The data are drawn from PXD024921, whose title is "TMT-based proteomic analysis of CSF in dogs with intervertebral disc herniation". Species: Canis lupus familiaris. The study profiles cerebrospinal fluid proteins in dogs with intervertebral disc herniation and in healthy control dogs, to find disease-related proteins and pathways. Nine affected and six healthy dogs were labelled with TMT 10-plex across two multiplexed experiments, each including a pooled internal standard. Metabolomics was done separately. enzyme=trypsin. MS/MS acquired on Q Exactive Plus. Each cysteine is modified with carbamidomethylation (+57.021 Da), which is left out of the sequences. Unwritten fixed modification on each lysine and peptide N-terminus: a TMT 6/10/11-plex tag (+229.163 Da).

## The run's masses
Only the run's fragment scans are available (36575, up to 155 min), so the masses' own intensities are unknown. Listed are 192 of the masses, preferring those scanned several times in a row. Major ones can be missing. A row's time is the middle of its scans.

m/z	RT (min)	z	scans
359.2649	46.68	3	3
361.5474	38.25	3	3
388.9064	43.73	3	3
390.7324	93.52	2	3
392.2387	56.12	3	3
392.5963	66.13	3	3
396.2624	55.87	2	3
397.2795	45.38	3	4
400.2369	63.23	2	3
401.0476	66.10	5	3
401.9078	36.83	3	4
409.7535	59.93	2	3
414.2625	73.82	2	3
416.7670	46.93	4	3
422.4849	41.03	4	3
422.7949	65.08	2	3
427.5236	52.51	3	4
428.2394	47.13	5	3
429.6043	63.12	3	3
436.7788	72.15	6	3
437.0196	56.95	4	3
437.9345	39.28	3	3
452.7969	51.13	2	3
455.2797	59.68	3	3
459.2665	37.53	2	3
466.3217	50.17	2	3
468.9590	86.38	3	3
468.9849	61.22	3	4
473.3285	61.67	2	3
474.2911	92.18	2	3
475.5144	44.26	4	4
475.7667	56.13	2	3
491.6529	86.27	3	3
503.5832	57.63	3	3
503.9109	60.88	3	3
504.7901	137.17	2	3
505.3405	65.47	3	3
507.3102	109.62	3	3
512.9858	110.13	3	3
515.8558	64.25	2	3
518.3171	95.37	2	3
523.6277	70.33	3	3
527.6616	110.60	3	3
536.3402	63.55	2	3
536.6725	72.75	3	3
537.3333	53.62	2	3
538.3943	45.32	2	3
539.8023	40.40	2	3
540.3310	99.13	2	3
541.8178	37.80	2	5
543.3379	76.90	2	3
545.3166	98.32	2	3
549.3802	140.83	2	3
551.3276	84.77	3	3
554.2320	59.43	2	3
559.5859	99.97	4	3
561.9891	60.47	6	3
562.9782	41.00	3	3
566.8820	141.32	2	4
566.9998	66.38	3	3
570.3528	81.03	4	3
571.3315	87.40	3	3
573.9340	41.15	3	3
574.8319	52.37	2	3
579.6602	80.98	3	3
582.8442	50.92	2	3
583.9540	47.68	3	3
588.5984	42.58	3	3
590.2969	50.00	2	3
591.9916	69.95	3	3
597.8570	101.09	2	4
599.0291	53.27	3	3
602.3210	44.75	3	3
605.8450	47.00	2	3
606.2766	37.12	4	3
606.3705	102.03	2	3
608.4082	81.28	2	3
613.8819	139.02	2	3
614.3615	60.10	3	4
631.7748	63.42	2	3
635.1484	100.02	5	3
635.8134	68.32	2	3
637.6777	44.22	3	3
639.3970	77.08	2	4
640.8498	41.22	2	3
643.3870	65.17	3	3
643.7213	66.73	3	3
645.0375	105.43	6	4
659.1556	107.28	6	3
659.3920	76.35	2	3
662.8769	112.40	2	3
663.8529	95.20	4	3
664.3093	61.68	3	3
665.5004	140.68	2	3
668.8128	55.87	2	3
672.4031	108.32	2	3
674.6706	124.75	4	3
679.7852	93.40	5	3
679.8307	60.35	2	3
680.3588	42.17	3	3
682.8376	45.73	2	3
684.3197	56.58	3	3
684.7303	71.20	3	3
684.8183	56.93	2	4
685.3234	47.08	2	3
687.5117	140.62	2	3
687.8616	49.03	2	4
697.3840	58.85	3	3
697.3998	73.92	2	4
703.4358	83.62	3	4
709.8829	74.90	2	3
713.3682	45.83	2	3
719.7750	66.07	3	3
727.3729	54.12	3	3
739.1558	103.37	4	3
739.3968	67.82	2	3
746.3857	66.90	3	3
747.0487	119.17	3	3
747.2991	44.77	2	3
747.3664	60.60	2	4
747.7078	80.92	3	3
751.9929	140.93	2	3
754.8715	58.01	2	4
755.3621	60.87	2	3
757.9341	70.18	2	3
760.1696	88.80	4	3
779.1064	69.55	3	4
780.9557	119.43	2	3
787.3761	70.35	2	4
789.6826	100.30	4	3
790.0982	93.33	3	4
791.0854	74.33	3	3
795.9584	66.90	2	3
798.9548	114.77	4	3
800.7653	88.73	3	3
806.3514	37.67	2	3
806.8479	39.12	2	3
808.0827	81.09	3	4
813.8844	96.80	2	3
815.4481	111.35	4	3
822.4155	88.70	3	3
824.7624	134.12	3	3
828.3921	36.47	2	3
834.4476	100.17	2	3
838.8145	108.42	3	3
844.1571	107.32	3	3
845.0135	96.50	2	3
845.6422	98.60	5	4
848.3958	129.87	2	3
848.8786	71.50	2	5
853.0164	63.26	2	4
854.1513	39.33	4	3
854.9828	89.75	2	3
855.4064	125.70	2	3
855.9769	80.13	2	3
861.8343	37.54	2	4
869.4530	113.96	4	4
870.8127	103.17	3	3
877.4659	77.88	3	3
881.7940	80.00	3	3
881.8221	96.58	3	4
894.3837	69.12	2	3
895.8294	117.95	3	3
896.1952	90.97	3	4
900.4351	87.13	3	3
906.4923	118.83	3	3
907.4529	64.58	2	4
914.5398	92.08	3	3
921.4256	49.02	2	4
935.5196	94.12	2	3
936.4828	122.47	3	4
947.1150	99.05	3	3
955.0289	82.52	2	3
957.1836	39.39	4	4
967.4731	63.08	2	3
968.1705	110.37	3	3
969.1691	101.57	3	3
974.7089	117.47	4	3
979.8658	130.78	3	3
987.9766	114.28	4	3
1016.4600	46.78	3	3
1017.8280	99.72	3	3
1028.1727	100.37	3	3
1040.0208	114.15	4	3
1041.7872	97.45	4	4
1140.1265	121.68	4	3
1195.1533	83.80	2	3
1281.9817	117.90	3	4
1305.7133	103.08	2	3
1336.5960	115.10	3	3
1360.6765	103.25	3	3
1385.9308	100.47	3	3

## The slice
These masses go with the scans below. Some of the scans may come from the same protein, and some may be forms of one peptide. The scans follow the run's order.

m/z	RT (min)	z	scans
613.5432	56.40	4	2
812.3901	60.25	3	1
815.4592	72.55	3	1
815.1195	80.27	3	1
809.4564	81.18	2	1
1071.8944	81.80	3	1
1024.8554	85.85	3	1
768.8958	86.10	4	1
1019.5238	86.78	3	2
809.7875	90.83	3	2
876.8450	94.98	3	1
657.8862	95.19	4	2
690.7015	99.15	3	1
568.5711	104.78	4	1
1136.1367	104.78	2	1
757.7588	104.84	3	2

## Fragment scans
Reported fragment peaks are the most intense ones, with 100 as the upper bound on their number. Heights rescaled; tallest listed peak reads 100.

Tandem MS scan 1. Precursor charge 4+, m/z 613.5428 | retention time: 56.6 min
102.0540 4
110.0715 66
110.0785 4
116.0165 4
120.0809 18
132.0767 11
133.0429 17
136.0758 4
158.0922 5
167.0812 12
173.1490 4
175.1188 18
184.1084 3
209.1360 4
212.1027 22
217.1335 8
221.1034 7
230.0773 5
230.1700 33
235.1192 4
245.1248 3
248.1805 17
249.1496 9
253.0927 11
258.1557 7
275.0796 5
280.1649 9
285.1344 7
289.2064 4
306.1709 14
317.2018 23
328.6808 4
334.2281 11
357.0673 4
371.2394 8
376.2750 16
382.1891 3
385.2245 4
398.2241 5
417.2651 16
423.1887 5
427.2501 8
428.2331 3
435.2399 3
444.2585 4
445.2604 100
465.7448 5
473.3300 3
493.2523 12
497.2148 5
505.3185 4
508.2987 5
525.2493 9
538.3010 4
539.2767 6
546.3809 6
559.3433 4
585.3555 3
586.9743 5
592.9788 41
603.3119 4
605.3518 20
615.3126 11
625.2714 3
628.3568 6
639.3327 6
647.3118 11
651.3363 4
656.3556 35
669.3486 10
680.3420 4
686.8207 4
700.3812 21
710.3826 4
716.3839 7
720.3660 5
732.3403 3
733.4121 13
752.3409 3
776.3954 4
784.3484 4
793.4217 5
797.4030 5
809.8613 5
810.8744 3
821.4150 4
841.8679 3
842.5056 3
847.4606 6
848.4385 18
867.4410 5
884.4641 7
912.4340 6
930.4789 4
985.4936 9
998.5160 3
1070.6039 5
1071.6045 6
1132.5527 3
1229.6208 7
Fragment annotation: 175.1188 y1+ +R, 435.2399 y3+ +LM[Oxidation], 669.3486 y5+ +PH, 797.4030 y6+ +Q, 912.4340 y7+ +D, 525.2493 y8++ +H, 647.3118 y10++ +PF, 784.3484 y12++ +NC, 841.8679 y13++ +D, 317.2018 b1+ +S, 445.2604 b2+ +Q, 656.3556 b4+ +PN, 884.4641 b6+ +LD, 998.5160 b7+ +N, 158.0922 y1-NH3+, 258.1557 y2-CH4SO+, 371.2394 y3-CH4SO+, 508.2987 y4-CH4SO+, 605.3518 y5-CH4SO+, 733.4121 y6-CH4SO+, 848.4385 y7-CH4SO+, 985.4936 y8-CH4SO+, 493.2523 y8-CH4SO++, 1229.6208 y10-CH4SO+, 615.3126 y10-CH4SO++, 809.8613 y13-CH4SO++, 427.2501 b2-H2O+, 428.2331 b2-NH3+, 639.3327 b4-NH3+, 867.4410 b6-NH3+, 289.2064 a1+, 417.2651 a2+, 628.3568 a4+, 382.1891 int PFH, 497.2148 int PFHD, 625.2714 int PFHDQ, 110.0715 imm. H, 120.0809 imm. F, 133.0429 imm. C(cam), 230.1700 tag ion
Candidates:
1) SQPNLDNCPFHDQPHLM[Oxidation]R (99%)

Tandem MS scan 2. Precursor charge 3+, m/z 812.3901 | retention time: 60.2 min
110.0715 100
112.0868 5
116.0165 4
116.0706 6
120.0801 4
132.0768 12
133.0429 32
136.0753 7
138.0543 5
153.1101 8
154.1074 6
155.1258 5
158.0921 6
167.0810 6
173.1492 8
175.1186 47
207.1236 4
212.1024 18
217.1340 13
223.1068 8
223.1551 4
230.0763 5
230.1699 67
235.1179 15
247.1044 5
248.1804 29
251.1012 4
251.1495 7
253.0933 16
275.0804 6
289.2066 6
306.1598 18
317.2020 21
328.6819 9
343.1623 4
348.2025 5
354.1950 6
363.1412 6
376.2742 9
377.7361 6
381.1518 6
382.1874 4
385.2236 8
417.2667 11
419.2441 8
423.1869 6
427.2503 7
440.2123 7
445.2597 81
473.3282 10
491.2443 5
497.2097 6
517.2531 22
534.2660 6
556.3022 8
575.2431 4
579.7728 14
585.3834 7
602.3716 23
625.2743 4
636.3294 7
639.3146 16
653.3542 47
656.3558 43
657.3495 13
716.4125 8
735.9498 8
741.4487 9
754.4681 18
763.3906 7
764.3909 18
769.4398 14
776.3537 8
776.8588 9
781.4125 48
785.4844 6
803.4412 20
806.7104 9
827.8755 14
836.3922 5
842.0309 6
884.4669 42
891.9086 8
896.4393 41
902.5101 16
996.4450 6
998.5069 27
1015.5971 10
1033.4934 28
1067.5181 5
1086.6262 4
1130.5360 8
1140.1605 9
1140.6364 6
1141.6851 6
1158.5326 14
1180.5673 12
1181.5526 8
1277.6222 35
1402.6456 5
Against scan 1, the neutral mass is about 15.99 Da lighter. The peaks in common include scan 1's b1+, b2+, b4+, b6+, b7+ and y1+. Shifted by that mass, divided by the ion's charge: scan 1's y3+ to 419.2441, y5+ to 653.3542, y6+ to 781.4125, y7+ to 896.4393, y8++ to 517.2531.
Fragment annotation: 175.1186 y1+ +R, 306.1598 y2+ +M, 419.2441 y3+ +L, 556.3022 y4+ +H, 653.3542 y5+ +P, 781.4125 y6+ +Q, 896.4393 y7+ +D, 1033.4934 y8+ +H, 517.2531 y8++, 1180.5673 y9+ +F, 1277.6222 y10+ +P, 639.3146 y10++, 776.3537 y12++ +NC, 317.2020 b1+ +S, 445.2597 b2+ +Q, 656.3558 b4+ +PN, 769.4398 b5+ +L, 884.4669 b6+ +D, 998.5069 b7+ +N, 1158.5326 b8+ +C, 827.8755 b12++, 891.9086 b13++ +Q, 158.0921 y1-NH3+, 636.3294 y5-NH3+, 764.3909 y6-NH3+, 440.2123 y7-NH3++, 427.2503 b2-H2O+, 289.2066 a1+, 417.2667 a2+, 741.4487 a5+, 806.7104 prec-NH3+++, 207.1236 int PH-CO, 212.1024 int PN, 223.1551 int HL-CO, 230.0763 int DN, 235.1179 int PH, 251.1495 int HL, 253.0933 int HD, 275.0804 int NC, 343.1623 int NLD, 348.2025 int PHL, 381.1518 int HDQ, 382.1874 int PFH, 625.2743 int PFHDQ, 110.0715 imm. H, 112.0868 imm. R-NH3, 120.0801 imm. F, 133.0429 imm. C(cam), 230.1699 tag ion, 776.8588 y12++ iso1
Candidates:
1) SQPNLDNCPFHDQPHLMR (99%)

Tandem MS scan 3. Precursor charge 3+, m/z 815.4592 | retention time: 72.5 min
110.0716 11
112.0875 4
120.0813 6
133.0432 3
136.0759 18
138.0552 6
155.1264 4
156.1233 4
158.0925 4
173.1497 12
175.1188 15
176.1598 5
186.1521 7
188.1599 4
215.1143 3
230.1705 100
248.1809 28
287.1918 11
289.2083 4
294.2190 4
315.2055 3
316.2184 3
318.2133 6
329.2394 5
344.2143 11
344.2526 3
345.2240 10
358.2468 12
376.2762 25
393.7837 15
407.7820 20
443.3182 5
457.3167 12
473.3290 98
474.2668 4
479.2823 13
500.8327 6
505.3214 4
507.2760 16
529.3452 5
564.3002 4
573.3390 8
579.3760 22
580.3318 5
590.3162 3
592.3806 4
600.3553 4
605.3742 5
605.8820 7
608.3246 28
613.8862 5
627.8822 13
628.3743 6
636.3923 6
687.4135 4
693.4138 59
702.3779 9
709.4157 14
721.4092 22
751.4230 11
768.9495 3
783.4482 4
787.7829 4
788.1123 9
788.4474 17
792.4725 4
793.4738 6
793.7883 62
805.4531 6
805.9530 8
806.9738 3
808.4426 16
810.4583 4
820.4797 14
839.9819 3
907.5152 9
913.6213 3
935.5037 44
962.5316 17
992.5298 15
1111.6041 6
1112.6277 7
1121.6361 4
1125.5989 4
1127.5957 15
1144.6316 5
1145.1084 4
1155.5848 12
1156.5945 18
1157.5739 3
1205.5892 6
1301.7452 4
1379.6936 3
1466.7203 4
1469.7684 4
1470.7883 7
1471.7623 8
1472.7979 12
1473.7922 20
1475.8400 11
Fragment annotation: 175.1188 y1+ +R, 345.2240 y3+ +IG, 474.2668 y4+ +E, 573.3390 y5+ +V, 702.3779 y6+ +E, 962.5316 y8+ +FL, 1125.5989 y9+ +Y, 294.2190 b1++ +K, 358.2468 b2++ +Q, 407.7820 b3++ +V, 913.6213 b4+ +V, 457.3167 b4++, 500.8327 b5++ +S, 529.3452 b6++ +G, 158.0925 y1-NH3+, 215.1143 y2-NH3+, 1379.6936 y12-CH4SO+, 1466.7203 y13-CH4SO+, 1301.7452 b8-NH3+, 805.9530 b10-H2O++, 793.7883 prec-CH4SO+++, 112.0875 imm. R-NH3, 120.0813 imm. F, 136.0759 imm. Y, 230.1705 tag ion
Candidates:
1) KQVVSGM[Oxidation]NYFLEVEIGR with an M+1 precursor (90%)

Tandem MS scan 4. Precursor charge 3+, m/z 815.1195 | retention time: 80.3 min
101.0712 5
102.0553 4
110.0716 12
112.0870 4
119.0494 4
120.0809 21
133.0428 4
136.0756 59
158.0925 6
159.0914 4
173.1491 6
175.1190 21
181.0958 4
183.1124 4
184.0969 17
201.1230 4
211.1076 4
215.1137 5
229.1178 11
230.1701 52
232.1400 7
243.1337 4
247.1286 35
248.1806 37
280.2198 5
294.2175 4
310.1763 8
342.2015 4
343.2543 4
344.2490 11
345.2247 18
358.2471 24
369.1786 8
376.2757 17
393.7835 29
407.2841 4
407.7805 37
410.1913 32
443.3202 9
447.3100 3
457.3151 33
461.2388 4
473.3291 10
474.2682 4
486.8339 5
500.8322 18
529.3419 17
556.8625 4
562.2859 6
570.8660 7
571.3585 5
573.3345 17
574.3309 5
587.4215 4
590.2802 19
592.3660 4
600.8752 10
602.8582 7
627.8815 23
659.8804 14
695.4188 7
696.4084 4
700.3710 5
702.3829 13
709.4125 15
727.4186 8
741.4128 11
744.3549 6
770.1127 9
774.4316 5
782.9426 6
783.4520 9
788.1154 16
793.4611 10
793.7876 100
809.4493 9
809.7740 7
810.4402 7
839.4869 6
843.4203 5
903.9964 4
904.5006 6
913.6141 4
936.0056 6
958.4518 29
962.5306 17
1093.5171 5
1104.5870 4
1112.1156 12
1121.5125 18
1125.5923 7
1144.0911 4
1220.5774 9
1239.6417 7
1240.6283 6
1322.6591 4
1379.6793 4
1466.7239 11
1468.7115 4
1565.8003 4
Fragment annotation: 175.1190 y1+ +R, 232.1400 y2+ +G, 345.2247 y3+ +I, 474.2682 y4+ +E, 573.3345 y5+ +V, 702.3829 y6+ +E, 962.5306 y8+ +FL, 1125.5923 y9+ +Y, 1239.6417 y10+ +N, 294.2175 b1++ +K, 358.2471 b2++ +Q, 407.7805 b3++ +V, 457.3151 b4++ +V, 500.8322 b5++ +S, 529.3419 b6++ +G, 602.8582 b7++ +M[Oxidation], 659.8804 b8++ +N, 741.4128 b9++ +Y, 936.0056 b12++ +FLE, 158.0925 y1-NH3+, 215.1137 y2-NH3+, 1466.7239 y13-CH4SO+, 1565.8003 y14-CH4SO+, 793.7876 prec-CH4SO+++, 809.4493 prec-NH3+++, 342.2015 int LEV, 101.0712 imm. Q, 102.0553 imm. E, 112.0870 imm. R-NH3, 120.0809 imm. F, 136.0756 imm. Y, 230.1701 tag ion
Candidates:
1) KQVVSGM[Oxidation]NYFLEVEIGR (99%)

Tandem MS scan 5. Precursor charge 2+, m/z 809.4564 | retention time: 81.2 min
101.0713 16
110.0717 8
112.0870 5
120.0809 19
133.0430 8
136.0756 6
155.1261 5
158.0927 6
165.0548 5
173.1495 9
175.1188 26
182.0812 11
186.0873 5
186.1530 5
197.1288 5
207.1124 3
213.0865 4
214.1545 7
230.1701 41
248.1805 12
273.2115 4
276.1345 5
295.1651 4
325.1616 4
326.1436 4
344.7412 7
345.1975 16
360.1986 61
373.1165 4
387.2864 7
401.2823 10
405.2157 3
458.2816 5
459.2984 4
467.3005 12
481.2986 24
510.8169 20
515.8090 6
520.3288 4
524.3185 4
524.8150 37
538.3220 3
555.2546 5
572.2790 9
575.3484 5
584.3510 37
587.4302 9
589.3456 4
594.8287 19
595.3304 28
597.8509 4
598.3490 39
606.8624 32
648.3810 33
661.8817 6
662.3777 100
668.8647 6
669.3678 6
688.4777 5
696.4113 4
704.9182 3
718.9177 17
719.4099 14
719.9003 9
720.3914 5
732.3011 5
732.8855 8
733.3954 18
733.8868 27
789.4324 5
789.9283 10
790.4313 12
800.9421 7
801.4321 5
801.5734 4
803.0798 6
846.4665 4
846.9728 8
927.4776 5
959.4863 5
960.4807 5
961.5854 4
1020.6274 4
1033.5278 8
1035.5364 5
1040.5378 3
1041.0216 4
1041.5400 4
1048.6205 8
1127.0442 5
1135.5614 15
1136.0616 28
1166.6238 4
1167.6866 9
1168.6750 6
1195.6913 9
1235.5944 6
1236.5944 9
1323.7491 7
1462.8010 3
Fragment annotation: 182.0812 y1+ +Y, 295.1651 y2+ +I, 587.4302 b1+ +K, 688.4777 b2+ +T, 961.5854 b4+ +LC, 481.2986 b4++, 1048.6205 b5+ +S, 524.8150 b5++, 1195.6913 b6+ +F, 598.3490 b6++, 1323.7491 b7+ +Q, 662.3777 b7++, 718.9177 b8++ +I, 405.2157 y3-H2O+, 515.8090 b5-H2O++, 589.3456 b6-H2O++, 1020.6274 a5+, 800.9421 prec-NH3++, 101.0713 imm. Q, 120.0809 imm. F, 133.0430 imm. C(cam), 136.0756 imm. Y, 230.1701 tag ion
Candidates:
1) KTLCSFQIY (99%)

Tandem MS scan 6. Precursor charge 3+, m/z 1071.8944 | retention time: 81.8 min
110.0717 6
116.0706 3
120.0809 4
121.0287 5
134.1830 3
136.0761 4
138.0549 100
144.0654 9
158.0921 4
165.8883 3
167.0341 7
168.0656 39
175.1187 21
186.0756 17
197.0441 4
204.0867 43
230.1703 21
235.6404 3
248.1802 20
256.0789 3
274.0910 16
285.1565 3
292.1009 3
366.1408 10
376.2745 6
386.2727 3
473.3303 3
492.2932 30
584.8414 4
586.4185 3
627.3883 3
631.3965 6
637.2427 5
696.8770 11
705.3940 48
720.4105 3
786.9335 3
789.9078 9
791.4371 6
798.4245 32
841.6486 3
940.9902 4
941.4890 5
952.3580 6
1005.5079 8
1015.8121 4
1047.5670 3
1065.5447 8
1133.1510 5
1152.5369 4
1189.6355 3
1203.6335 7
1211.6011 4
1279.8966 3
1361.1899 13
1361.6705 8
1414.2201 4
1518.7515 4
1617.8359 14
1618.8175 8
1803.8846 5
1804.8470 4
Fragment annotation: 175.1187 y1+ +R, 492.2932 y4+ +FAV, 720.4105 y6+ +LD, 791.4371 y7+ +A, 1047.5670 y9+ +QQ, 1203.6335 y11+ +GV, 1518.7515 y14+ +GEE, 1617.8359 y15+ +V, 1803.8846 y17+ +AD, 1414.2201 y29++, 386.2727 b1+ +R, 705.3940 b13++, 798.4245 b15++ +AD, 940.9902 b18++ +VGE, 1005.5079 b19++ +E, 1211.6011 b23++, 1361.1899 b26++ +ALD, 158.0921 y1-NH3+, 696.8770 b13-NH3++, 789.9078 b15-NH3++, 1065.5447 prec-H2O+++, 285.1565 int GVQ, 120.0809 imm. F, 230.1703 tag ion, 941.4890 b18++ iso1
Candidates:
1) RGSRPGAVGGAVDADVGEEGVQQALDFAVR with an M+1 precursor (90%)

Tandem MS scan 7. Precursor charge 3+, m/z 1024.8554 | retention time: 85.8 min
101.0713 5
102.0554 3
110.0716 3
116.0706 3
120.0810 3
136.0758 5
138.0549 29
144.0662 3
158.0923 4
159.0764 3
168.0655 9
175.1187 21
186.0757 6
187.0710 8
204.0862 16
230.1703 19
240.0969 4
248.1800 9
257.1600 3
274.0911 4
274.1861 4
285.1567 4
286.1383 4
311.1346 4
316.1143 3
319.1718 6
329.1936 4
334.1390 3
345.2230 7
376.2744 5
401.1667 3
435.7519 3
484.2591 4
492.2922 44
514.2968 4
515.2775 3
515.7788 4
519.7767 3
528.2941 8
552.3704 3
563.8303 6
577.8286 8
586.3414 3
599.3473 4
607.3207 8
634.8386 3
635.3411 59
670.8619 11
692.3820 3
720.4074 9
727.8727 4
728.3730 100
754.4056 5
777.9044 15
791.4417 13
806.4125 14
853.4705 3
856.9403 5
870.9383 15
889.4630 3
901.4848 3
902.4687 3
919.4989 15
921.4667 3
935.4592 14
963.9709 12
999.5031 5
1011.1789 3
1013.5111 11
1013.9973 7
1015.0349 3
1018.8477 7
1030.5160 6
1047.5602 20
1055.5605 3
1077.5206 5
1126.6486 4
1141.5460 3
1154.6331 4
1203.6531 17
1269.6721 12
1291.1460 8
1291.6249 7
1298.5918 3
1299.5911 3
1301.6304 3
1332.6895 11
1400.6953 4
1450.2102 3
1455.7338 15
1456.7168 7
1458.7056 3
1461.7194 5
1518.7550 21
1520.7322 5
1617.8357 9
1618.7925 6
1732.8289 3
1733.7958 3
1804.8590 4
Fragment annotation: 175.1187 y1+ +R, 274.1861 y2+ +V, 345.2230 y3+ +A, 492.2922 y4+ +F, 607.3207 y5+ +D, 720.4074 y6+ +L, 791.4417 y7+ +A, 919.4989 y8+ +Q, 1047.5602 y9+ +Q, 1203.6531 y11+ +GV, 1332.6895 y12+ +E, 1461.7194 y13+ +E, 1518.7550 y14+ +G, 1617.8357 y15+ +V, 1732.8289 y16+ +D, 435.7519 b7++, 1055.5605 b10+ +GGA, 528.2941 b10++, 1154.6331 b11+ +V, 577.8286 b11++, 1269.6721 b12+ +D, 635.3411 b12++, 670.8619 b13++ +A, 1455.7338 b14+ +D, 728.3730 b14++, 777.9044 b15++ +V, 806.4125 b16++ +G, 870.9383 b17++ +E, 935.4592 b18++ +E, 963.9709 b19++ +G, 1013.5111 b20++ +V, 1077.5206 b21++ +Q, 1141.5460 b22++ +Q, 1291.1460 b25++ +ALD, 158.0923 y1-NH3+, 257.1600 y2-NH3+, 901.4848 y8-H2O+, 902.4687 y8-NH3+, 1030.5160 y9-NH3+, 515.2775 y9-H2O++, 515.7788 y9-NH3++, 754.4056 b6-NH3+, 853.4705 b7-NH3+, 484.2591 b9-NH3++, 519.7767 b10-NH3++, 1126.6486 a11+, 1018.8477 prec-H2O+++, 159.0764 int DA-CO, 187.0710 int DA, 285.1567 int GVQ, 286.1383 int AVD, 316.1143 int GEE, 334.1390 int DFA, 401.1667 int VDAD, 101.0713 imm. Q, 102.0554 imm. E, 120.0810 imm. F, 230.1703 tag ion
Candidates:
1) GSRP[Oxidation]GAVGGAVDADVGEEGVQQALDFAVR (65%)

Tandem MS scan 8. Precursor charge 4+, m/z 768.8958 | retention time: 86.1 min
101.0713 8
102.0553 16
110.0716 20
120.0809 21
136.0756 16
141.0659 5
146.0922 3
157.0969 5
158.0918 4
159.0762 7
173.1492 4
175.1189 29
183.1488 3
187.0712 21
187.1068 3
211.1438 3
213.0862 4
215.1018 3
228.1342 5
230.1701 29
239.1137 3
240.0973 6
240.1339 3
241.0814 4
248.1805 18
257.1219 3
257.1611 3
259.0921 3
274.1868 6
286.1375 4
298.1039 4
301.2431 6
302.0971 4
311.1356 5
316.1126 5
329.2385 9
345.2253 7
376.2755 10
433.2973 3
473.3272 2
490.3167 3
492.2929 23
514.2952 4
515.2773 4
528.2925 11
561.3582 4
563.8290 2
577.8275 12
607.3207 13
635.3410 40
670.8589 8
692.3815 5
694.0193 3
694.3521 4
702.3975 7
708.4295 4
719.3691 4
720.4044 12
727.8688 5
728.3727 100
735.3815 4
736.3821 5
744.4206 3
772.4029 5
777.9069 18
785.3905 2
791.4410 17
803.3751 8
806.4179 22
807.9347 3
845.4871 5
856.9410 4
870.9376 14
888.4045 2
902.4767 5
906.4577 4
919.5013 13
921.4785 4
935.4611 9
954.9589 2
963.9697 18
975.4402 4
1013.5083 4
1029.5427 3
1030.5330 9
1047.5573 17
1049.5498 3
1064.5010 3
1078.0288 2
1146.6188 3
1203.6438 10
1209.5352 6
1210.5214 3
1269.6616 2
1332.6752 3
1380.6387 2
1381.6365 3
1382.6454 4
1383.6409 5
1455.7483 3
Fragment annotation: 175.1189 y1+ +R, 274.1868 y2+ +V, 345.2253 y3+ +A, 492.2929 y4+ +F, 607.3207 y5+ +D, 720.4044 y6+ +L, 791.4410 y7+ +A, 919.5013 y8+ +Q, 1047.5573 y9+ +Q, 1146.6188 y10+ +V, 1203.6438 y11+ +G, 528.2925 b10++, 577.8275 b11++ +V, 635.3410 b12++ +D, 670.8589 b13++ +A, 1455.7483 b14+ +D, 728.3727 b14++, 777.9069 b15++ +V, 806.4179 b16++ +G, 870.9376 b17++ +E, 935.4611 b18++ +E, 963.9697 b19++ +G, 1013.5083 b20++ +V, 158.0918 y1-NH3+, 257.1611 y2-NH3+, 702.3975 y6-H2O+, 902.4767 y8-NH3+, 1029.5427 y9-H2O+, 1030.5330 y9-NH3+, 515.2773 y9-H2O++, 719.3691 b14-H2O++, 954.9589 b19-H2O++, 157.0969 int VG, 159.0762 int DA-CO, 187.0712 int DA, 187.1068 int VD-CO, 215.1018 int VD, 228.1342 int VQ, 241.0814 int EE-H2O, 257.1219 int QQ, 259.0921 int EE, 286.1375 int AVD, 298.1039 int GEE-H2O, 302.0971 int DAD, 316.1126 int GEE, 101.0713 imm. Q, 102.0553 imm. E, 120.0809 imm. F, 230.1701 tag ion
Candidates:
1) GSRP[Oxidation]GAVGGAVDADVGEEGVQQALDFAVR (65%)

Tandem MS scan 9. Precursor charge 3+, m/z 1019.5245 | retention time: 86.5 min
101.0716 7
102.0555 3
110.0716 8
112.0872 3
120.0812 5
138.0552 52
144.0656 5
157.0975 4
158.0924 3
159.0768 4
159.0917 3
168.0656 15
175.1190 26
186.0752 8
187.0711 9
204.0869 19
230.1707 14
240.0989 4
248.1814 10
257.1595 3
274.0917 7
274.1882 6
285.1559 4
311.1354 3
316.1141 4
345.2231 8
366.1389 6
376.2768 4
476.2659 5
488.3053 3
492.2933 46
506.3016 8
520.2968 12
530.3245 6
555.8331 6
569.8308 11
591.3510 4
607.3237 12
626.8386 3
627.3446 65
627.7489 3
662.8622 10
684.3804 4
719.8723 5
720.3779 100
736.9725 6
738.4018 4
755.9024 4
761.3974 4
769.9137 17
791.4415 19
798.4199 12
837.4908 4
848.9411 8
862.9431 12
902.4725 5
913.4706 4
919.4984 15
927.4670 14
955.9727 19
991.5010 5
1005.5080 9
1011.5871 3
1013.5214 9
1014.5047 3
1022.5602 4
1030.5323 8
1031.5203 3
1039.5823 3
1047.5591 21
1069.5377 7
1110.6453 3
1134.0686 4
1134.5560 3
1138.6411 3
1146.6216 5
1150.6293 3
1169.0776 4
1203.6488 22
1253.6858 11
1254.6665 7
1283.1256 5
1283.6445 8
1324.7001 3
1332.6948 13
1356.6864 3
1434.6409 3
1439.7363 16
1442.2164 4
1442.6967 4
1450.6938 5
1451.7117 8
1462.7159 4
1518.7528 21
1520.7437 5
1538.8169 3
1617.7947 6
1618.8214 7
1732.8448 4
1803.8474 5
Fragment annotation: 175.1190 y1+ +R, 274.1882 y2+ +V, 345.2231 y3+ +A, 492.2933 y4+ +F, 607.3237 y5+ +D, 791.4415 y7+ +AL, 919.4984 y8+ +Q, 1047.5591 y9+ +Q, 1146.6216 y10+ +V, 1203.6488 y11+ +G, 1332.6948 y12+ +E, 1518.7528 y14+ +GE, 1732.8448 y16+ +DV, 530.3245 b3+ +GSR, 1039.5823 b10+, 520.2968 b10++, 1138.6411 b11+ +V, 569.8308 b11++, 1253.6858 b12+ +D, 627.3446 b12++, 1324.7001 b13+ +A, 662.8622 b13++, 1439.7363 b14+ +D, 720.3779 b14++, 1538.8169 b15+ +V, 769.9137 b15++, 798.4199 b16++ +G, 862.9431 b17++ +E, 927.4670 b18++ +E, 955.9727 b19++ +G, 1005.5080 b20++ +V, 1069.5377 b21++ +Q, 1169.0776 b23++ +QA, 1283.1256 b25++ +LD, 1356.6864 b26++ +F, 158.0924 y1-NH3+, 257.1595 y2-NH3+, 902.4725 y8-NH3+, 1030.5323 y9-NH3+, 738.4018 b6-NH3+, 837.4908 b7-NH3+, 476.2659 b9-NH3++, 1022.5602 b10-NH3+, 761.3974 b15-NH3++, 1011.5871 a10+, 1013.5214 prec-H2O+++, 157.0975 int VG, 159.0768 int DA-CO, 187.0711 int DA, 285.1559 int GVQ, 316.1141 int GEE, 101.0716 imm. Q, 102.0555 imm. E, 112.0872 imm. R-NH3, 120.0812 imm. F, 230.1707 tag ion
Candidates:
1) GSRPGAVGGAVDADVGEEGVQQALDFAVR (99%)

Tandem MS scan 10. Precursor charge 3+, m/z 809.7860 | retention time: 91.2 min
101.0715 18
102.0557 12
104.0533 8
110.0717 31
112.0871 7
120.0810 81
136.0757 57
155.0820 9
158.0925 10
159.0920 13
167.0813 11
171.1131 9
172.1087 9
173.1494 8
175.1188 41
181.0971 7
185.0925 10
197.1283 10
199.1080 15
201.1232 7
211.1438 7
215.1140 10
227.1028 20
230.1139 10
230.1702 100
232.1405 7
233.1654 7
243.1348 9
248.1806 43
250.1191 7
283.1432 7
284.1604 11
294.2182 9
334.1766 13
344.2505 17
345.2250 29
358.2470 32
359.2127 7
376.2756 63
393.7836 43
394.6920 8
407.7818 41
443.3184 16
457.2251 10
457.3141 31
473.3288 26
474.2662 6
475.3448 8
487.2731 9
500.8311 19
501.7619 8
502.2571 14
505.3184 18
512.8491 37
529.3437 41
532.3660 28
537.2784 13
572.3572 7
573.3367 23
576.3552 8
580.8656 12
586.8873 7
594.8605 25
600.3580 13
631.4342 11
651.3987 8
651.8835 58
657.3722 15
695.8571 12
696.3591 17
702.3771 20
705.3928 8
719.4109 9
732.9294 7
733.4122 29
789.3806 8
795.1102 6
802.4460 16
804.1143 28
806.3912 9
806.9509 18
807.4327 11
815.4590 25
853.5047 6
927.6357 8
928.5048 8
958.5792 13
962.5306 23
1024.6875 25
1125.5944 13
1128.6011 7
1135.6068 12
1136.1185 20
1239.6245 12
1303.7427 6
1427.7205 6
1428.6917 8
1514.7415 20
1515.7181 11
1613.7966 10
Compared with scan 4, this peptide measures about 16.00 Da lighter. The peaks in common include scan 4's y2+, y3+, y4+, y5+, y6+, y8+, y9+ and y10+. Moved by the same mass, divided by the ion's charge: scan 4's b7++ to 594.8605, b8++ to 651.8835, b9++ to 733.4122.
Fragment annotation: 175.1188 y1+ +R, 232.1405 y2+ +G, 345.2250 y3+ +I, 474.2662 y4+ +E, 573.3367 y5+ +V, 702.3771 y6+ +E, 815.4590 y7+ +L, 962.5306 y8+ +F, 1125.5944 y9+ +Y, 1239.6245 y10+ +N, 1514.7415 y13+ +SGM, 1613.7966 y14+ +V, 294.2182 b1++ +K, 358.2470 b2++ +Q, 407.7818 b3++ +V, 457.3141 b4++ +V, 500.8311 b5++ +S, 529.3437 b6++ +G, 594.8605 b7++ +M, 651.8835 b8++ +N, 733.4122 b9++ +Y, 806.9509 b10++ +F, 158.0925 y1-NH3+, 215.1140 y2-NH3+, 804.1143 prec-NH3+++, 171.1131 int IG, 243.1348 int LE, 101.0715 imm. Q, 102.0557 imm. E, 104.0533 imm. M, 112.0871 imm. R-NH3, 120.0810 imm. F, 136.0757 imm. Y, 230.1702 tag ion
Candidates:
1) KQVVSGMNYFLEVEIGR (99%)

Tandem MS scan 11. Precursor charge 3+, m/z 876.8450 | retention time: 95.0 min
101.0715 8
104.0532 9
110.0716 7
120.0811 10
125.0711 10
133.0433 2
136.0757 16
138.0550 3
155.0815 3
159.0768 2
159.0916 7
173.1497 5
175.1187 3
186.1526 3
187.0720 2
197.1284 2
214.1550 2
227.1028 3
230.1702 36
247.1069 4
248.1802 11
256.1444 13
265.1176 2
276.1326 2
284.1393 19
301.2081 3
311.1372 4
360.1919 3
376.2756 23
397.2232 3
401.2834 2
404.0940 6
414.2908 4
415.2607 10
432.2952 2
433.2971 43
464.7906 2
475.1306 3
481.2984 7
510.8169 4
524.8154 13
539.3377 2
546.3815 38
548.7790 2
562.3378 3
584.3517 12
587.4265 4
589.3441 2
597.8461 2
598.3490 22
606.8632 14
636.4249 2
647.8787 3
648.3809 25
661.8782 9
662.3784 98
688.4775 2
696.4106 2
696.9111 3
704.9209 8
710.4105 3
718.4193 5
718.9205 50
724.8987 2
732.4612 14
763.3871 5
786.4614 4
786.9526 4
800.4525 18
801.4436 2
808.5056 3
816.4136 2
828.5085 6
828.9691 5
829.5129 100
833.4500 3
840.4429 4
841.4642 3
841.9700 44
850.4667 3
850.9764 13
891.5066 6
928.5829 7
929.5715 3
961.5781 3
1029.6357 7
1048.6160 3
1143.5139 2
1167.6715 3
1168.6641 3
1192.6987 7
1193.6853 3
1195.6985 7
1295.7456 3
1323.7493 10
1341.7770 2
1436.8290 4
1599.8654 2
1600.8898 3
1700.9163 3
Compared with scan 5, the neutral mass is about 1010.61 Da heavier. Shared peaks include scan 5's b4++, b5+, b5++, b6+, b6++, b7+, b7++ and b8++. Shifted by that mass: scan 5's y1+ to 1192.6987 (y8+ here).
Fragment annotation: 376.2756 y1+ +K, 433.2971 y2+ +G, 546.3815 y3+ +L, 732.4612 y4+ +W, 829.5129 y5+ +P, 415.2607 y5++, 928.5829 y6+ +V, 464.7906 y6++, 1029.6357 y7+ +T, 1192.6987 y8+ +Y, 587.4265 b1+ +K, 688.4775 b2+ +T, 401.2834 b3++ +L, 481.2984 b4++ +C, 1048.6160 b5+ +S, 524.8154 b5++, 1195.6985 b6+ +F, 598.3490 b6++, 1323.7493 b7+ +Q, 662.3784 b7++, 1436.8290 b8+ +I, 718.9205 b8++, 800.4525 b9++ +Y, 850.9764 b10++ +T, 589.3441 b6-H2O++, 710.4105 b8-NH3++, 841.9700 b10-H2O++, 891.5066 b11-H2O++, 1295.7456 a7+, 197.1284 int VP, 247.1069 int YT-H2O, 256.1444 int PW-CO, 265.1176 int YT, 276.1326 int FQ, 284.1393 int PW, 397.2232 int PWL, 101.0715 imm. Q, 120.0811 imm. F, 133.0433 imm. C(cam), 136.0757 imm. Y, 159.0916 imm. W, 230.1702 tag ion
Candidates:
1) KTLCSFQIYTVPWLGK (99%)

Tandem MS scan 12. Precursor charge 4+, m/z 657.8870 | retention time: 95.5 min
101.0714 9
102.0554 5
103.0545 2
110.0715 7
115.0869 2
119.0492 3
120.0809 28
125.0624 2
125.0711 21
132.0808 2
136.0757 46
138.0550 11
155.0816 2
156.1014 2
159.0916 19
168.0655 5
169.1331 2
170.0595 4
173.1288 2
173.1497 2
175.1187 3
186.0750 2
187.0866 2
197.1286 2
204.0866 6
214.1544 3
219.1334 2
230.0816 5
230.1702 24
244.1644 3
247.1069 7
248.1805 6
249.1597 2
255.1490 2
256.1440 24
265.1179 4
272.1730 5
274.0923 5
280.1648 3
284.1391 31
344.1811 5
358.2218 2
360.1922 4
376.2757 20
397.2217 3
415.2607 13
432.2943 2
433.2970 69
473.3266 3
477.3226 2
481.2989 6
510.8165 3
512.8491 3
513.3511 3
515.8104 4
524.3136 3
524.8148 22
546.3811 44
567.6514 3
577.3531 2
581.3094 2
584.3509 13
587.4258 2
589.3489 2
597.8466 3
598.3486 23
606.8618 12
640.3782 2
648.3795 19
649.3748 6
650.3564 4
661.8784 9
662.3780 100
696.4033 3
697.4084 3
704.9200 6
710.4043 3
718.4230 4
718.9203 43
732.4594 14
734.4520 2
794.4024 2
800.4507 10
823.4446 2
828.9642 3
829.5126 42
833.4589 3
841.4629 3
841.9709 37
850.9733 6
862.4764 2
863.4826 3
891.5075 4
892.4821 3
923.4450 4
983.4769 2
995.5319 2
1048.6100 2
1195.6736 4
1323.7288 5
The same neutral mass as scan 11, in a different charge state and at about the same time. The peaks in common include that scan's b9++, b10++, y1+, y2+, y3+, y4+, y5+ and y5++.
Fragment annotation: 376.2757 y1+ +K, 433.2970 y2+ +G, 546.3811 y3+ +L, 732.4594 y4+ +W, 829.5126 y5+ +P, 415.2607 y5++, 587.4258 b1+ +K, 481.2989 b4++ +TLC, 524.8148 b5++ +S, 598.3486 b6++ +F, 662.3780 b7++ +Q, 718.9203 b8++ +I, 800.4507 b9++ +Y, 850.9733 b10++ +T, 358.2218 y4-NH3++, 515.8104 b5-H2O++, 589.3489 b6-H2O++, 710.4043 b8-NH3++, 841.9709 b10-H2O++, 891.5075 b11-H2O++, 169.1331 int VP-CO, 197.1286 int VP, 247.1069 int YT-H2O, 256.1440 int PW-CO, 265.1179 int YT, 284.1391 int PW, 397.2217 int PWL, 101.0714 imm. Q, 120.0809 imm. F, 136.0757 imm. Y, 159.0916 imm. W, 230.1702 tag ion
Candidates:
1) KTLCSFQIYTVPWLGK (99%)

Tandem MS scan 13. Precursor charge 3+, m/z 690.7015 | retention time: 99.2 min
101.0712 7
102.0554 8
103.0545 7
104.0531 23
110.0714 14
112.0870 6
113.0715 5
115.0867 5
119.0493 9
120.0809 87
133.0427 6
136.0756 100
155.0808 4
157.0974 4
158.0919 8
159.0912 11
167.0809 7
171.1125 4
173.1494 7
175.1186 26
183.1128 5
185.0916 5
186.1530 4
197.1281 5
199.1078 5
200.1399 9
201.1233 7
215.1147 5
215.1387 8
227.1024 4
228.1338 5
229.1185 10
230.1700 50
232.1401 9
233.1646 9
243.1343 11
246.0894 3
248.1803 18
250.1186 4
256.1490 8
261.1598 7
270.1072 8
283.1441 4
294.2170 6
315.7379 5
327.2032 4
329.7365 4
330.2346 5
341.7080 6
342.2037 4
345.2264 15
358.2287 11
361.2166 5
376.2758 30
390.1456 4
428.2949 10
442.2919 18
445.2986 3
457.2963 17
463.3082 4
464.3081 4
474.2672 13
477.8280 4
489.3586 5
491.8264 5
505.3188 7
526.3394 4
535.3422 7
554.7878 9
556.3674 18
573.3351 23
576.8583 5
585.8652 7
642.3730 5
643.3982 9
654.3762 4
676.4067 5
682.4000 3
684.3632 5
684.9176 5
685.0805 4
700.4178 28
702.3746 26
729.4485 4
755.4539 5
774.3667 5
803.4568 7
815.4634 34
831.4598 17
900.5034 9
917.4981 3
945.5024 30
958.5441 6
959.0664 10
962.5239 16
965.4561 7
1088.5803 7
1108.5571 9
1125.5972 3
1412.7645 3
Relative to scan 10, the neutral mass is about 357.25 Da lighter. Recurring here: that scan's y2+, y3+, y4+, y5+, y6+, y7+, y8+ and y9+.
Fragment annotation: 175.1186 y1+ +R, 232.1401 y2+ +G, 345.2264 y3+ +I, 474.2672 y4+ +E, 573.3351 y5+ +V, 702.3746 y6+ +E, 815.4634 y7+ +L, 962.5239 y8+ +F, 1125.5972 y9+ +Y, 358.2287 b1+ +Q, 457.2963 b2+ +V, 556.3674 b3+ +V, 643.3982 b4+ +S, 700.4178 b5+ +G, 831.4598 b6+ +M, 945.5024 b7+ +N, 1108.5571 b8+ +Y, 158.0919 y1-NH3+, 215.1147 y2-NH3+, 684.3632 y6-H2O+, 554.7878 y9-NH3++, 330.2346 a1+, 171.1125 int IG, 201.1233 int EV-CO, 215.1387 int LE-CO, 229.1185 int EV, 233.1646 int FL-CO, 243.1343 int LE, 246.0894 int MN, 261.1598 int FL, 342.2037 int LEV, 390.1456 int SGMN, 101.0712 imm. Q, 102.0554 imm. E, 104.0531 imm. M, 112.0870 imm. R-NH3, 120.0809 imm. F, 136.0756 imm. Y, 230.1700 tag ion
Candidates:
1) QVVSGMNYFLEVEIGR (99%)

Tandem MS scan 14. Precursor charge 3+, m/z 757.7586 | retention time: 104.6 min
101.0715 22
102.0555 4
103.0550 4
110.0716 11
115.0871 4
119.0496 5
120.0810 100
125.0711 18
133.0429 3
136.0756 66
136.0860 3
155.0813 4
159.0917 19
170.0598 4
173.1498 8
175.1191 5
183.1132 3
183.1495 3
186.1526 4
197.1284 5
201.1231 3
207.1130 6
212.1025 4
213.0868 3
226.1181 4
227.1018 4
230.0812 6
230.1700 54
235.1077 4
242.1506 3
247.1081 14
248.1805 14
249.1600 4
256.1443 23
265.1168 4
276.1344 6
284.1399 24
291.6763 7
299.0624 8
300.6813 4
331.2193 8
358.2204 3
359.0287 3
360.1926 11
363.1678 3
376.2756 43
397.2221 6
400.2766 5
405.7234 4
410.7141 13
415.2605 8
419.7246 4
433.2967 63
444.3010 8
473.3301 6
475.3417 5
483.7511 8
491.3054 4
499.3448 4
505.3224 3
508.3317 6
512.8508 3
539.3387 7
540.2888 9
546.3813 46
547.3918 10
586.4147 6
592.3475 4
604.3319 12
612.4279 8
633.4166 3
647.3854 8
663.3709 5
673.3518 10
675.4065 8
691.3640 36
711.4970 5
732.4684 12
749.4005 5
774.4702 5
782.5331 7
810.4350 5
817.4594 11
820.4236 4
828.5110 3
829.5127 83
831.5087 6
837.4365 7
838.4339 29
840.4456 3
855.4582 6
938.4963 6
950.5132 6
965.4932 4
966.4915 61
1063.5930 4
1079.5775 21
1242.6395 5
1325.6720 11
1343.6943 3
Relative to scan 11, the neutral mass is about 357.26 Da lighter. Recurring here: scan 11's y1+, y2+, y3+, y5+ and y5++. Shifted by that mass: scan 11's b2+ to 331.2193 (b1+ here), b5+ to 691.3640 (b4+ here), b6+ to 838.4339 (b5+ here), b7+ to 966.4915 (b6+ here), b8+ to 1079.5775 (b7+ here).
Fragment annotation: 376.2756 y1+ +K, 433.2967 y2+ +G, 546.3813 y3+ +L, 829.5127 y5+ +PW, 415.2605 y5++, 331.2193 b1+ +T, 444.3010 b2+ +L, 604.3319 b3+ +C, 691.3640 b4+ +S, 838.4339 b5+ +F, 966.4915 b6+ +Q, 1079.5775 b7+ +I, 1242.6395 b8+ +Y, 1343.6943 b9+ +T, 358.2204 y4-NH3++, 673.3518 b4-H2O+, 820.4236 b5-H2O+, 1325.6720 b9-H2O+, 663.3709 a4+, 810.4350 a5+, 938.4963 a6+, 183.1132 int TV-H2O, 197.1284 int VP, 201.1231 int TV, 207.1130 int SF-CO, 235.1077 int SF, 242.1506 int QI, 247.1081 int YT-H2O, 256.1443 int PW-CO, 265.1168 int YT, 276.1344 int FQ, 284.1399 int PW, 363.1678 int SFQ, 397.2221 int PWL, 101.0715 imm. Q, 120.0810 imm. F, 133.0429 imm. C(cam), 136.0756 imm. Y, 159.0917 imm. W, 230.1700 tag ion
Candidates:
1) TLCSFQIYTVPWLGK (99%)

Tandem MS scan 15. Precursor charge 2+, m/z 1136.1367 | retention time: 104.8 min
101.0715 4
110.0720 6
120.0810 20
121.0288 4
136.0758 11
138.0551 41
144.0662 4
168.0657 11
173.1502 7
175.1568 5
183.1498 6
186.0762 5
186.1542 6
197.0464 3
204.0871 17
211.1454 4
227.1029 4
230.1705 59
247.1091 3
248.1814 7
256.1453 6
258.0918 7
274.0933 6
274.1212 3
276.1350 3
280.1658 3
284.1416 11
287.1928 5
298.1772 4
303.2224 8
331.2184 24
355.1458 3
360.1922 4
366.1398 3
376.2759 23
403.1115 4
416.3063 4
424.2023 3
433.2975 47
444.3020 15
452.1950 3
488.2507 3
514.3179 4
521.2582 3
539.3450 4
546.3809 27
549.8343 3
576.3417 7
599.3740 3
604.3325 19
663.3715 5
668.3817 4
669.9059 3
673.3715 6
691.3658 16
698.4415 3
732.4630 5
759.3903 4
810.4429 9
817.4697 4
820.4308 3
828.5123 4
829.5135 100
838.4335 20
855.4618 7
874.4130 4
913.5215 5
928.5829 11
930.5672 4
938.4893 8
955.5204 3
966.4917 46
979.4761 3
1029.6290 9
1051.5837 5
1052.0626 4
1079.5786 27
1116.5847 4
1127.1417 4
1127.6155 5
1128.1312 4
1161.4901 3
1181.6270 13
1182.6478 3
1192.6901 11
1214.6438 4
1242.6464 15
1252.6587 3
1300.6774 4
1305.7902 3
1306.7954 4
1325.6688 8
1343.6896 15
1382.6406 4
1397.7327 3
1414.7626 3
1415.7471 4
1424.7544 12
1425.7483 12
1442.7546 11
Same neutral mass as scan 14, in a different charge state and at about the same time. The peaks in common include scan 14's b6+, b7+, b8+, b9+, y1+, y2+, y3+ and y5+.
Fragment annotation: 376.2759 y1+ +K, 433.2975 y2+ +G, 546.3809 y3+ +L, 732.4630 y4+ +W, 829.5135 y5+ +P, 928.5829 y6+ +V, 1029.6290 y7+ +T, 1192.6901 y8+ +Y, 331.2184 b1+ +T, 444.3020 b2+ +L, 604.3325 b3+ +C, 691.3658 b4+ +S, 838.4335 b5+ +F, 966.4917 b6+ +Q, 1079.5786 b7+ +I, 1242.6464 b8+ +Y, 1343.6896 b9+ +T, 1442.7546 b10+ +V, 820.4308 b5-H2O+, 1325.6688 b9-H2O+, 1424.7544 b10-H2O+, 303.2224 a1+, 416.3063 a2+, 576.3417 a3+, 663.3715 a4+, 810.4429 a5+, 1051.5837 a7+, 1214.6438 a8+, 1414.7626 a10+, 1127.6155 prec-NH3++, 256.1453 int PW-CO, 274.1212 int LC, 276.1350 int FQ, 280.1658 int TVP-H2O, 284.1416 int PW, 298.1772 int TVP, 101.0715 imm. Q, 120.0810 imm. F, 136.0758 imm. Y, 230.1705 tag ion, 1425.7483 b10-H2O+ iso1
Candidates:
1) TLCSFQIYTVPWLGK (99%)

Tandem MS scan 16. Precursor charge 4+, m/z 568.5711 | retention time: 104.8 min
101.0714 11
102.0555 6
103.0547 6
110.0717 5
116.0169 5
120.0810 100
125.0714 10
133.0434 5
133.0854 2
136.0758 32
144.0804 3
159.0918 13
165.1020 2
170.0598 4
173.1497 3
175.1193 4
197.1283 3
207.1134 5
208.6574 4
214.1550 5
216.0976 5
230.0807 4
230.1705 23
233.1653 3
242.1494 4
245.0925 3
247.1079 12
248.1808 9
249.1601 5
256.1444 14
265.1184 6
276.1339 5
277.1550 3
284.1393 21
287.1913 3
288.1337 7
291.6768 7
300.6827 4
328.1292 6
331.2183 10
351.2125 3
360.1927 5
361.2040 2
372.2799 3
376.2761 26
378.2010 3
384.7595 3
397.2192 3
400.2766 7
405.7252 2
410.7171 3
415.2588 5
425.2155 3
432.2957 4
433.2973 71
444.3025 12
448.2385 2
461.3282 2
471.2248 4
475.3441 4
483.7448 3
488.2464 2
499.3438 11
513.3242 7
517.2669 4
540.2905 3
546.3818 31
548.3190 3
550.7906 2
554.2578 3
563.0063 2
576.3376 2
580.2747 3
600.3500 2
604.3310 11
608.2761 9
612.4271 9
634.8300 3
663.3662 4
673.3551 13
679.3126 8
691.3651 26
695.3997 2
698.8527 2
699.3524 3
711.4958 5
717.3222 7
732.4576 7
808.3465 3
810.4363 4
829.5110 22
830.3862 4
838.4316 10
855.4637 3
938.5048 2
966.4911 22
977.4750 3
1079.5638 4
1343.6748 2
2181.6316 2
Same neutral mass as scan 14, in a different charge state and at about the same time. Recurring here: that scan's b6+, b7+, b9+, y1+, y2+, y3+, y5+ and y5++.
Fragment annotation: 376.2761 y1+ +K, 433.2973 y2+ +G, 546.3818 y3+ +L, 732.4576 y4+ +W, 829.5110 y5+ +P, 415.2588 y5++, 331.2183 b1+ +T, 444.3025 b2+ +L, 604.3310 b3+ +C, 691.3651 b4+ +S, 838.4316 b5+ +F, 966.4911 b6+ +Q, 1079.5638 b7+ +I, 1343.6748 b9+ +YT, 673.3551 b4-H2O+, 576.3376 a3+, 663.3662 a4+, 810.4363 a5+, 197.1283 int VP, 214.1550 int QI-CO, 242.1494 int QI, 247.1079 int YT-H2O, 249.1601 int IY-CO, 256.1444 int PW-CO, 265.1184 int YT, 276.1339 int FQ, 277.1550 int IY, 284.1393 int PW, 360.1927 int IYT-H2O, 378.2010 int IYT, 101.0714 imm. Q, 120.0810 imm. F, 133.0434 imm. C(cam), 136.0758 imm. Y, 159.0918 imm. W, 230.1705 tag ion
Candidates:
1) TLCSFQIYTVPWLGK (99%)

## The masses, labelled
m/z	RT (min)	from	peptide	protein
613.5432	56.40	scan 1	SQPNLDNCPFHDQPHLM[Oxidation]R	Cystatin domain-containing protein (A0A8C0P7S5)
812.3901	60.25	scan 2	SQPNLDNCPFHDQPHLMR	Cystatin domain-containing protein (A0A8C0P7S5)
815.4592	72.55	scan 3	KQVVSGM[Oxidation]NYFLEVEIGR with an M+1 precursor	Cystatin domain-containing protein (A0A8C0P7S5)
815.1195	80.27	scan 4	KQVVSGM[Oxidation]NYFLEVEIGR	Cystatin domain-containing protein (A0A8C0P7S5)
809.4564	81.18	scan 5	KTLCSFQIY	Cystatin domain-containing protein (A0A8C0P7S5)
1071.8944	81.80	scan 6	RGSRPGAVGGAVDADVGEEGVQQALDFAVR with an M+1 precursor	Cystatin domain-containing protein (A0A8C0P7S5)
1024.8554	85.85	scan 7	GSRP[Oxidation]GAVGGAVDADVGEEGVQQALDFAVR (uncertain)	Cystatin domain-containing protein (A0A8C0P7S5), if the peptide is right
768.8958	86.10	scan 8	GSRP[Oxidation]GAVGGAVDADVGEEGVQQALDFAVR (uncertain)	Cystatin domain-containing protein (A0A8C0P7S5), if the peptide is right
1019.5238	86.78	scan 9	GSRPGAVGGAVDADVGEEGVQQALDFAVR	Cystatin domain-containing protein (A0A8C0P7S5)
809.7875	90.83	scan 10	KQVVSGMNYFLEVEIGR	Cystatin domain-containing protein (A0A8C0P7S5)
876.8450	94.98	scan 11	KTLCSFQIYTVPWLGK	Cystatin domain-containing protein (A0A8C0P7S5)
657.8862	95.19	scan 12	KTLCSFQIYTVPWLGK	Cystatin domain-containing protein (A0A8C0P7S5)
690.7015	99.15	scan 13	QVVSGMNYFLEVEIGR	Cystatin domain-containing protein (A0A8C0P7S5)
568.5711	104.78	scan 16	TLCSFQIYTVPWLGK	Cystatin domain-containing protein (A0A8C0P7S5)
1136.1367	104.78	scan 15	TLCSFQIYTVPWLGK	Cystatin domain-containing protein (A0A8C0P7S5)
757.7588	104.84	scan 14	TLCSFQIYTVPWLGK	Cystatin domain-containing protein (A0A8C0P7S5)

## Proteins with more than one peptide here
- Scans 1, 2, 3, 4, 5, 6, 9, 10, 11, 12, 13, 14, 15 and 16: 8 peptides of Cystatin domain-containing protein (A0A8C0P7S5). These scans cover residues 187-216, 238-254 and 260-293 of its 304 residues. Scans 7 and 8 may belong here too.